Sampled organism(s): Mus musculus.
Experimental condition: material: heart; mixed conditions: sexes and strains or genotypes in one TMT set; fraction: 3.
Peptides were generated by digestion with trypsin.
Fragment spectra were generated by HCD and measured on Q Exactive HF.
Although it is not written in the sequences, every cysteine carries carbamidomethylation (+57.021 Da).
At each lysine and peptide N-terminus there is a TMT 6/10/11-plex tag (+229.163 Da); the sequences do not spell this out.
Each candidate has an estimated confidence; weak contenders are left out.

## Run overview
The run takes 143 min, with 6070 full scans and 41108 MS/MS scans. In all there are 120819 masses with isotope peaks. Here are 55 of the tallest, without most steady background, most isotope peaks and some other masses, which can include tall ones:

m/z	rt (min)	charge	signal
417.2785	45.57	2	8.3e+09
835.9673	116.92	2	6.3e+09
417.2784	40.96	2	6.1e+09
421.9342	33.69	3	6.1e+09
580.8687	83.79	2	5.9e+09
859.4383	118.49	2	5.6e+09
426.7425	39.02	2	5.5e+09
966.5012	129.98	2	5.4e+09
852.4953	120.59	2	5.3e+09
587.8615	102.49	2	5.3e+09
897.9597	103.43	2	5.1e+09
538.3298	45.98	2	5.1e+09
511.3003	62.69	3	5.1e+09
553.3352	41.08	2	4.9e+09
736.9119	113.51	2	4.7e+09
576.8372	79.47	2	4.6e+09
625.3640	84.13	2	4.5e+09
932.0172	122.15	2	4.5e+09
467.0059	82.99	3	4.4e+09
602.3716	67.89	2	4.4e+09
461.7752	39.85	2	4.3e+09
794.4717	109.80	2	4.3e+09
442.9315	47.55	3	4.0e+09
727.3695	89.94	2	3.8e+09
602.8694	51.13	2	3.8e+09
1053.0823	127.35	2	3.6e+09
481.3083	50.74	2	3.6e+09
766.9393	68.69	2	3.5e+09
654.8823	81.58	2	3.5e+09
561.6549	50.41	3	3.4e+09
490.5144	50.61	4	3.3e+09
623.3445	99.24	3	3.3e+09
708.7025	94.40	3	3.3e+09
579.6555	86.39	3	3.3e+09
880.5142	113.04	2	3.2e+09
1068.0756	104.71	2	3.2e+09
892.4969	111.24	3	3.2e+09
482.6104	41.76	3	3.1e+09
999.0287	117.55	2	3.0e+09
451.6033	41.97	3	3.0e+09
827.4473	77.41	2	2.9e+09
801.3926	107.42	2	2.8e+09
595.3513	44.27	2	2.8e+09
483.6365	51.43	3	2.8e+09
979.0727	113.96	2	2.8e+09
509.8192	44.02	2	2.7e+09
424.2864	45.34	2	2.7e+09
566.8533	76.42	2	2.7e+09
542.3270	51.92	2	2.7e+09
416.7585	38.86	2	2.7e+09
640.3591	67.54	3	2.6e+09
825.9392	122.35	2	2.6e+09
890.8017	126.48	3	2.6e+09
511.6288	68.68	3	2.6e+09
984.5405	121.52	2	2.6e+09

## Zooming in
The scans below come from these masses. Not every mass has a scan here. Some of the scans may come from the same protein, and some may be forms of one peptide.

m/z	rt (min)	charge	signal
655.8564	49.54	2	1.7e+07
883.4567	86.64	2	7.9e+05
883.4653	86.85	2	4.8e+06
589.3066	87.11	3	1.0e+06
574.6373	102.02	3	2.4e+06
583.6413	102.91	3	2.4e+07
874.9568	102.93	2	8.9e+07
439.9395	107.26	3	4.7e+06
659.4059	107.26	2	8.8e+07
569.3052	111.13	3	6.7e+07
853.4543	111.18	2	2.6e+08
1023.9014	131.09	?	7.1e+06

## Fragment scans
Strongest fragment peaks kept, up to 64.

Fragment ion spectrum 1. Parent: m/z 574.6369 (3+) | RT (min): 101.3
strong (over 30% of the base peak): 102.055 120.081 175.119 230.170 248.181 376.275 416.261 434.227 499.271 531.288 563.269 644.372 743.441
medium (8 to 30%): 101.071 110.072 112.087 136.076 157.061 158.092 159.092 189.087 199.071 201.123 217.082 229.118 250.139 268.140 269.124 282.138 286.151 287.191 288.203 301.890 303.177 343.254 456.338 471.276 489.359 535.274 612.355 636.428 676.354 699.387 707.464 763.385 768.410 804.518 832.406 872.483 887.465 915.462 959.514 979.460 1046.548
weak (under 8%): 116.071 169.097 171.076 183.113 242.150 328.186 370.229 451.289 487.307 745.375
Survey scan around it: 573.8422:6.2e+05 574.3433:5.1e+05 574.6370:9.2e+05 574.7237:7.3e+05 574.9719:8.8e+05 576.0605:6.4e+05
Leading candidate: GM(ox)ELSSEVLDIQR
Assignment confidence: 99%
Source protein: Nebulette (Nebl, B7ZCI2)
Annotated peaks: {"Q immonium": 101.071, "E immonium": 102.055, "R-NH3 immonium": 112.087, "y1-NH3": 158.092, "y1": 175.119, "internal LS-H2O": 183.113, "internal SE-CO": 189.087, "internal SE-H2O": 199.071, "internal LS": 201.123, "internal SE": 217.082, "internal EV": 229.118, "whole tag": 230.170, "internal IQ": 242.150, "y2-NH3": 286.151, "b1": 287.191, "y2": 303.177, "internal VLD": 328.186, "b2-CH4SO": 370.229, "y3": 416.261, "b2": 434.227, "b3-CH4SO": 499.271, "y4": 531.288, "a3": 535.274, "b3": 563.269, "b4-CH4SO": 612.355, "y5": 644.372, "b4": 676.354, "b5-CH4SO": 699.387, "y6": 743.441, "b5-H2O": 745.375, "b5": 763.385, "b6-H2O": 832.406, "y7": 872.483, "b7-CH4SO": 915.462, "y8": 959.514, "b7": 979.460, "y9": 1046.548}

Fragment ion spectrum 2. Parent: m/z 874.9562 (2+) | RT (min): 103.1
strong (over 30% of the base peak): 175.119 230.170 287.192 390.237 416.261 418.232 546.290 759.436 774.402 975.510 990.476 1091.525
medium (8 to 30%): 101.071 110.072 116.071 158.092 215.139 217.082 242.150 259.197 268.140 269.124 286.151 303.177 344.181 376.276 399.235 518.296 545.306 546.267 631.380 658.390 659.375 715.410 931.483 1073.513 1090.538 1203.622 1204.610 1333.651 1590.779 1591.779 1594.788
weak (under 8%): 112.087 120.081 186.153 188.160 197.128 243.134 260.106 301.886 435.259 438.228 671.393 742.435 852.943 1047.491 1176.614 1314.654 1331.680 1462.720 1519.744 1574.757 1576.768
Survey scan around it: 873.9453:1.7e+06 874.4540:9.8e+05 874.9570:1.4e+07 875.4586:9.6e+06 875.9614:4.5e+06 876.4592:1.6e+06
Leading candidate: GMQIDTDTLEIQR
Assignment confidence: 99%
Source protein: Nebulette (Nebl, B7ZCI2)
Annotated peaks: {"Q immonium": 101.071, "R-NH3 immonium": 112.087, "y1-NH3": 158.092, "y1": 175.119, "internal TL-H2O": 197.128, "internal TL": 215.139, "internal DT": 217.082, "whole tag": 230.170, "internal QI": 242.150, "internal LE": 243.134, "a1": 259.197, "internal MQ": 260.106, "y2-NH3": 286.151, "b1": 287.192, "y2": 303.177, "internal TLE": 344.181, "a2": 390.237, "y3-NH3": 399.235, "y3": 416.261, "b2": 418.232, "a3": 518.296, "y4": 545.306, "b3": 546.290, "a4": 631.380, "y5": 658.390, "b4": 659.375, "y6": 759.436, "b5": 774.402, "y8": 975.510, "b7": 990.476, "b8-H2O": 1073.513, "y9": 1090.538, "b8": 1091.525, "a9": 1176.614, "y10": 1203.622, "b9": 1204.610, "y11-NH3": 1314.654, "y11": 1331.680, "b10": 1333.651, "y12": 1462.720}

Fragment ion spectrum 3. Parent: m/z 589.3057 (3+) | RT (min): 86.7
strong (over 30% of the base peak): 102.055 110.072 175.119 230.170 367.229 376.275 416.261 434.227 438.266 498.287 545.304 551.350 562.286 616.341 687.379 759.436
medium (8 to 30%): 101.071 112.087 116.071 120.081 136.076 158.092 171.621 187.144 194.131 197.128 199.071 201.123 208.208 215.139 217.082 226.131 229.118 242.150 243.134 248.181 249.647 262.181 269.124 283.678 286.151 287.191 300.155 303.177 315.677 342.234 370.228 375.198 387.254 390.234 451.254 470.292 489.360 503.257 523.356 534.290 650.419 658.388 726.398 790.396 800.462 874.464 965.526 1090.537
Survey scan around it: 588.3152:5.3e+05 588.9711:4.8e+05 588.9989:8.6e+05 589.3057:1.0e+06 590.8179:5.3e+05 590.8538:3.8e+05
Leading candidate: GM(ox)QIDTDTLEIQR as its M+1 isotope
Assignment confidence: 99%
Source protein: Nebulette (Nebl, B7ZCI2)
Annotated peaks: {"Q immonium": 101.071, "E immonium": 102.055, "R-NH3 immonium": 112.087, "y1-NH3": 158.092, "y1": 175.119, "whole tag": 230.170, "y2-NH3": 286.151, "b1": 287.191, "y2": 303.177, "b2-CH4SO": 370.228, "y3": 416.261, "b2": 434.227, "b3-CH4SO": 498.287, "a3": 534.290, "y4": 545.304, "b3": 562.286, "y5": 658.388, "b5-CH4SO": 726.398, "y6": 759.436, "b5": 790.396, "y7": 874.464, "y9": 1090.537}

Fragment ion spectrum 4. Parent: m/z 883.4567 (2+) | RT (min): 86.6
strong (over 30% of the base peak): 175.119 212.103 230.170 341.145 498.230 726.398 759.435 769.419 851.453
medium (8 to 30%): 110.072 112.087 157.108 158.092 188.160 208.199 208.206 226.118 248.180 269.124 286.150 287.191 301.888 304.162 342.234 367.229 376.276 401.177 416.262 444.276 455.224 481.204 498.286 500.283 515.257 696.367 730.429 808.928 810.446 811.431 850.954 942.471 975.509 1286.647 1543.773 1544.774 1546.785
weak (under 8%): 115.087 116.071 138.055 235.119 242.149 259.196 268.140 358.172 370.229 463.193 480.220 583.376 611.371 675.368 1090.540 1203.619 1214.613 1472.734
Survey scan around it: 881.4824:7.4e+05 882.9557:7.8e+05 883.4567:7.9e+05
Leading candidate: GM(ox)QIDTDTLEIQR as its M+1 isotope
Assignment confidence: 99%
Source protein: Nebulette (Nebl, B7ZCI2)
Annotated peaks: {"R-NH3 immonium": 112.087, "y1-H2O": 157.108, "y1-NH3": 158.092, "y1": 175.119, "whole tag": 230.170, "a1": 259.196, "y2-NH3": 286.150, "b1": 287.191, "b2-CH4SO": 370.229, "y3": 416.262, "b3-CH4SO": 498.286, "b4-CH4SO": 611.371, "b4": 675.368, "b5-CH4SO": 726.398, "y6": 759.435, "parent-CH4SO++": 850.954, "parent-CH4SO++ M+1": 851.453, "b7-CH4SO": 942.471, "y8": 975.509, "y9": 1090.540, "y10": 1203.619}

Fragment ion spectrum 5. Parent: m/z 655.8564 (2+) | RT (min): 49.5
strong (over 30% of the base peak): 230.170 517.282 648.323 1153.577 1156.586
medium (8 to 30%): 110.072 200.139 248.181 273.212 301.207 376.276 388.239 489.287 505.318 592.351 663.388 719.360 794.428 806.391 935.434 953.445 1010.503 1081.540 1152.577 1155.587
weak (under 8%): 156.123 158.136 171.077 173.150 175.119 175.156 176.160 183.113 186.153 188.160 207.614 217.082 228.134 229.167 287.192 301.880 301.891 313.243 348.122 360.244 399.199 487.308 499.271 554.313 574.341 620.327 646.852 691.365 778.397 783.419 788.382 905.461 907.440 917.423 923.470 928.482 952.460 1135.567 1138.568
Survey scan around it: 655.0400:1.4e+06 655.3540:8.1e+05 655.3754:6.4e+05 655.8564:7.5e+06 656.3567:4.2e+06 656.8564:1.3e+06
Leading candidate: ASEMASEK
Assignment confidence: 99%
Source protein: Nebulette (Nebl, B7ZCI2)
Annotated peaks: {"internal SE": 217.082, "whole tag": 230.170, "a1": 273.212, "b1": 301.207, "internal SEM": 348.122, "a2": 360.244, "y1": 376.276, "b2": 388.239, "y2-H2O": 487.308, "a3": 489.287, "b3-H2O": 499.271, "y2": 505.318, "b3": 517.282, "y3-H2O": 574.341, "y3": 592.351, "a4": 620.327, "parent-H2O++": 646.852, "b4": 648.323, "y4": 663.388, "a5": 691.365, "b5": 719.360, "a6": 778.397, "b6-H2O": 788.382, "y5": 794.428, "b6": 806.391, "y6-H2O": 905.461, "a7": 907.440, "b7-H2O": 917.423, "y6": 923.470, "b7": 935.434, "y7": 1010.503}

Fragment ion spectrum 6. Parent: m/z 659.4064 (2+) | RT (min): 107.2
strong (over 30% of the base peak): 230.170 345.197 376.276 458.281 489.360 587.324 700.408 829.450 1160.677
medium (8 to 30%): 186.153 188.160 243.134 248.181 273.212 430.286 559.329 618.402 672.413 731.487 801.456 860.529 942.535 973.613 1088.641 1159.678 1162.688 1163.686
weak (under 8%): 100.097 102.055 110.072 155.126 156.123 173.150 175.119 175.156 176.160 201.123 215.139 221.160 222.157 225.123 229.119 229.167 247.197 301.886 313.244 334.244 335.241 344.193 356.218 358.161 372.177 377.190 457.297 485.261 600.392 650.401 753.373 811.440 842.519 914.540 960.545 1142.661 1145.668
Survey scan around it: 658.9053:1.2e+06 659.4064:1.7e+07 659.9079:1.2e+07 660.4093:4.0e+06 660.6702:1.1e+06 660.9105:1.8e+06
Leading candidate: DLELEIK
Assignment confidence: 99%
Source protein: Nebulette (Nebl, B7ZCI2)
Annotated peaks: {"E immonium": 102.055, "internal LE-CO": 215.139, "internal LE-H2O": 225.123, "whole tag": 230.170, "internal LE": 243.134, "b1": 345.197, "internal LEL": 356.218, "internal ELE": 372.177, "y1": 376.276, "a2": 430.286, "b2": 458.281, "internal LELE": 485.261, "y2": 489.360, "a3": 559.329, "b3": 587.324, "y3-H2O": 600.392, "y3": 618.402, "parent-H2O++": 650.401, "a4": 672.413, "b4": 700.408, "y4": 731.487, "a5": 801.456, "b5-H2O": 811.440, "b5": 829.450, "y5-H2O": 842.519, "y5": 860.529, "a6": 914.540, "b6": 942.535, "y6": 973.613}

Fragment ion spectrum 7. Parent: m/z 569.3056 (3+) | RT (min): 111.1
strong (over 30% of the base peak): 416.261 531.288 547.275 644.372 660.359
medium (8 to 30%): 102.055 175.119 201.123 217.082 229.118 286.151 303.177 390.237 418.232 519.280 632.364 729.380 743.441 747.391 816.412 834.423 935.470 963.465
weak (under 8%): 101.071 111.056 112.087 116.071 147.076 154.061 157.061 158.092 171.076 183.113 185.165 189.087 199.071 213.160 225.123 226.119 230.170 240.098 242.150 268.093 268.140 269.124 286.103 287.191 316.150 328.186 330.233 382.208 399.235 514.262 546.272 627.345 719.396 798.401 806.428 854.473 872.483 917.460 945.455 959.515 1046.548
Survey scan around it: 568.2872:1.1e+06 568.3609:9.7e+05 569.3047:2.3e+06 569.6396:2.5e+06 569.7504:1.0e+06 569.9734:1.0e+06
Relative to scan 1, this peptide measures about 15.99 Da lighter. Recurring here: scan 1's y2, y3, y4, y5, y6, y7, y8 and y9. Shifted by that mass: that scan's b2 to 418.232, b3 to 547.275, b4 to 660.359, b5 to 747.391, b7 to 963.465.
Leading candidate: GMELSSEVLDIQR
Assignment confidence: 99%
Source protein: Nebulette (Nebl, B7ZCI2)
Annotated peaks: {"Q immonium": 101.071, "E immonium": 102.055, "R-NH3 immonium": 112.087, "y1-NH3": 158.092, "y1": 175.119, "internal LS-H2O": 183.113, "internal VL-CO": 185.165, "internal SE-CO": 189.087, "internal SE-H2O": 199.071, "internal LS": 201.123, "internal VL": 213.160, "internal SE": 217.082, "internal EV": 229.118, "whole tag": 230.170, "internal IQ": 242.150, "y2-NH3": 286.151, "b1": 287.191, "y2": 303.177, "internal SEV": 316.150, "internal VLD": 328.186, "a2": 390.237, "y3-NH3": 399.235, "y3": 416.261, "b2": 418.232, "y4-NH3": 514.262, "a3": 519.280, "y4": 531.288, "b3": 547.275, "y5-NH3": 627.345, "a4": 632.364, "y5": 644.372, "b4": 660.359, "a5": 719.396, "b5-H2O": 729.380, "y6": 743.441, "b5": 747.391, "a6": 806.428, "b6-H2O": 816.412, "b6": 834.423, "y7-H2O": 854.473, "y7": 872.483, "a7": 935.470, "b7-H2O": 945.455, "y8": 959.515, "b7": 963.465, "y9": 1046.548}

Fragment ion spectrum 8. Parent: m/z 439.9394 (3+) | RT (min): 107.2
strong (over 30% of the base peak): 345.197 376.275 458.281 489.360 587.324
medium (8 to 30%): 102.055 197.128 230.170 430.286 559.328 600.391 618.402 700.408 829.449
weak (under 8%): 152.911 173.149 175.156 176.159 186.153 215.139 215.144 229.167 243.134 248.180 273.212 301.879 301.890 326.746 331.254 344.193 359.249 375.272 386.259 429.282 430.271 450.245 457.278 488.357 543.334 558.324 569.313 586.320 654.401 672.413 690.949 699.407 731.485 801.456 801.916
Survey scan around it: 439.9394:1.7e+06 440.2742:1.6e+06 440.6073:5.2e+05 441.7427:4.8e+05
The same neutral mass as scan 6, at another charge and at about the same time. The peaks in common include scan 6's b2, b3, b4, b5, y1, y2, y3 and y4.
Leading candidate: DLELEIK
Assignment confidence: 99%
Source protein: Nebulette (Nebl, B7ZCI2)
Annotated peaks: {"E immonium": 102.055, "internal LE-CO": 215.139, "whole tag": 230.170, "internal LE": 243.134, "b1": 345.197, "y1-NH3": 359.249, "y1": 376.275, "a2": 430.286, "b2": 458.281, "y2": 489.360, "a3": 559.328, "b3-H2O": 569.313, "b3": 587.324, "y3-H2O": 600.391, "y3": 618.402, "a4": 672.413, "b4": 700.408, "y4": 731.485, "a5": 801.456, "b5": 829.449}

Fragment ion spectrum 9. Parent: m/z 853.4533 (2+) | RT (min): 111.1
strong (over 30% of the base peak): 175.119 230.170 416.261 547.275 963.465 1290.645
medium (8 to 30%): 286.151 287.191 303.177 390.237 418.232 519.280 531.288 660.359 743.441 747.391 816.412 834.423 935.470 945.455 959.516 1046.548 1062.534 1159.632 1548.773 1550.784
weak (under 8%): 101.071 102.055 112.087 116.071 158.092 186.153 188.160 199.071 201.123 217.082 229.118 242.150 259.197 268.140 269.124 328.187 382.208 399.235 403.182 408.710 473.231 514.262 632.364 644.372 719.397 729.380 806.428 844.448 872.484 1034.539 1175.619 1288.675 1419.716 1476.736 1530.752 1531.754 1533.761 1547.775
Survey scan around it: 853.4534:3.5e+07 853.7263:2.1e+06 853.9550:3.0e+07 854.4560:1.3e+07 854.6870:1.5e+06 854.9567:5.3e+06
Same neutral mass as scan 7, in a different charge state and at about the same time. Recurring here: scan 7's y2, y3, y4, y5, y6, y7, y8 and y9.
Leading candidate: GMELSSEVLDIQR
Assignment confidence: 99%
Source protein: Nebulette (Nebl, B7ZCI2)
Annotated peaks: {"Q immonium": 101.071, "E immonium": 102.055, "R-NH3 immonium": 112.087, "y1-NH3": 158.092, "y1": 175.119, "internal SE-H2O": 199.071, "internal LS": 201.123, "internal SE": 217.082, "internal EV": 229.118, "whole tag": 230.170, "internal IQ": 242.150, "a1": 259.197, "y2-NH3": 286.151, "b1": 287.191, "y2": 303.177, "internal VLD": 328.187, "a2": 390.237, "y3-NH3": 399.235, "internal SSEV": 403.182, "y3": 416.261, "b2": 418.232, "y4-NH3": 514.262, "a3": 519.280, "y4": 531.288, "b3": 547.275, "a4": 632.364, "y5": 644.372, "b4": 660.359, "a5": 719.397, "b5-H2O": 729.380, "y6": 743.441, "b5": 747.391, "a6": 806.428, "b6-H2O": 816.412, "b6": 834.423, "parent-H2O++": 844.448, "y7": 872.484, "a7": 935.470, "b7-H2O": 945.455, "y8": 959.516, "b7": 963.465, "a8": 1034.539, "y9": 1046.548, "b8": 1062.534, "y10": 1159.632, "b9": 1175.619, "y11": 1288.675, "b10": 1290.645, "y12": 1419.716}

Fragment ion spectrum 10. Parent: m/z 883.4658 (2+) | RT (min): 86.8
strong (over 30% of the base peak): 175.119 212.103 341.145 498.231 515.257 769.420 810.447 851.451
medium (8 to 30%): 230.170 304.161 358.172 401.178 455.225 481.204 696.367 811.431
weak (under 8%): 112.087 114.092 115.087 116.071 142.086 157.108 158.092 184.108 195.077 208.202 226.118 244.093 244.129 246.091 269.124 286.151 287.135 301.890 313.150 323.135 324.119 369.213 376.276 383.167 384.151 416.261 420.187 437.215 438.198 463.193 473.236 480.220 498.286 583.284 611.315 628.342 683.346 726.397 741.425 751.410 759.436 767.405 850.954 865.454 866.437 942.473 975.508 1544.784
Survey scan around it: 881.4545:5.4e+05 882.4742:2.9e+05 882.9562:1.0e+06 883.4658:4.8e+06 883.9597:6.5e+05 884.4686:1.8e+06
Leading candidate: GM(ox)QIDTDTLEIQR as its M+1 isotope
Assignment confidence: 35%
Runners-up: another sequence or form - 65%
Source protein: Nebulette (Nebl, B7ZCI2), if the peptide is right
Annotated peaks: {"R-NH3 immonium": 112.087, "y1-H2O": 157.108, "y1-NH3": 158.092, "y1": 175.119, "whole tag": 230.170, "y2-NH3": 286.151, "y3": 416.261, "b3-CH4SO": 498.286, "b5-CH4SO": 726.397, "y6-H2O": 741.425, "y6": 759.436, "parent-CH4SO++": 850.954, "parent-CH4SO++ M+1": 851.451, "b7-CH4SO": 942.473, "y8": 975.508}

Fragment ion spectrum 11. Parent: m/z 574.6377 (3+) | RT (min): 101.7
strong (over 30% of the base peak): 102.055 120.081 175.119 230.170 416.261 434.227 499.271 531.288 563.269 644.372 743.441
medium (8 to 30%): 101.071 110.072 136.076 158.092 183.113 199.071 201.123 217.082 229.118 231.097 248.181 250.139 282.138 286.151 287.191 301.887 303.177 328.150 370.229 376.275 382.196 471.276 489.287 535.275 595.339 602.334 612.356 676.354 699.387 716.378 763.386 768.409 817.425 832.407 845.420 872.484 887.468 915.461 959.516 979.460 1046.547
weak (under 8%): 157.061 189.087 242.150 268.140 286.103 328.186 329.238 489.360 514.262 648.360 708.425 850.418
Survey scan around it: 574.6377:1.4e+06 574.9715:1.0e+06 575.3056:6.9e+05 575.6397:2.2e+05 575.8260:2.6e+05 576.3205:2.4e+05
The same precursor as scan 1 and at about the same time. Shared peaks include that scan's y2, y3, y4, y5, y6, y7, y8 and y9.
Leading candidate: GM(ox)ELSSEVLDIQR
Assignment confidence: 99%
Source protein: Nebulette (Nebl, B7ZCI2)
Annotated peaks: {"Q immonium": 101.071, "E immonium": 102.055, "y1-NH3": 158.092, "y1": 175.119, "internal LS-H2O": 183.113, "internal SE-CO": 189.087, "internal SE-H2O": 199.071, "internal LS": 201.123, "internal SE": 217.082, "internal EV": 229.118, "whole tag": 230.170, "internal IQ": 242.150, "y2-NH3": 286.151, "b1": 287.191, "y2": 303.177, "internal VLD": 328.186, "b2-CH4SO": 370.229, "y3": 416.261, "b2": 434.227, "b3-CH4SO": 499.271, "y4-NH3": 514.262, "y4": 531.288, "a3": 535.275, "b3": 563.269, "b4-CH4SO": 612.356, "y5": 644.372, "a4": 648.360, "b4": 676.354, "b5-CH4SO": 699.387, "y6": 743.441, "b5": 763.386, "b6-H2O": 832.407, "b6": 850.418, "y7": 872.484, "b7-CH4SO": 915.461, "y8": 959.516, "b7": 979.460, "y9": 1046.547}

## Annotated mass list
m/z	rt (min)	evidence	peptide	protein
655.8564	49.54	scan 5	ASEMASEK	Nebl
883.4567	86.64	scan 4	GM(ox)QIDTDTLEIQR as its M+1 isotope	Nebl
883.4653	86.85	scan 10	GM(ox)QIDTDTLEIQR as its M+1 isotope (only a guess)	Nebl, if the peptide is right
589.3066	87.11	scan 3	GM(ox)QIDTDTLEIQR as its M+1 isotope	Nebl
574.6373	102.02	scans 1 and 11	GM(ox)ELSSEVLDIQR	Nebl
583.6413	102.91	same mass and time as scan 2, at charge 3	GMQIDTDTLEIQR	Nebl
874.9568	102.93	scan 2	GMQIDTDTLEIQR	Nebl
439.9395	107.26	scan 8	DLELEIK	Nebl
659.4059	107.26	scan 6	DLELEIK	Nebl
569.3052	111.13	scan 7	GMELSSEVLDIQR	Nebl
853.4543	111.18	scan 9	GMELSSEVLDIQR	Nebl
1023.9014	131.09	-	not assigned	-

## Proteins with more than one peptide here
- Scans 1, 2, 3, 4, 5, 6, 7, 8, 9 and 11: 4 peptides of Nebulette (Nebl, B7ZCI2). These scans cover residues 424-436, 440-447, 452-458 and 461-473 of its 1014 residues. Scan 10 may belong here too.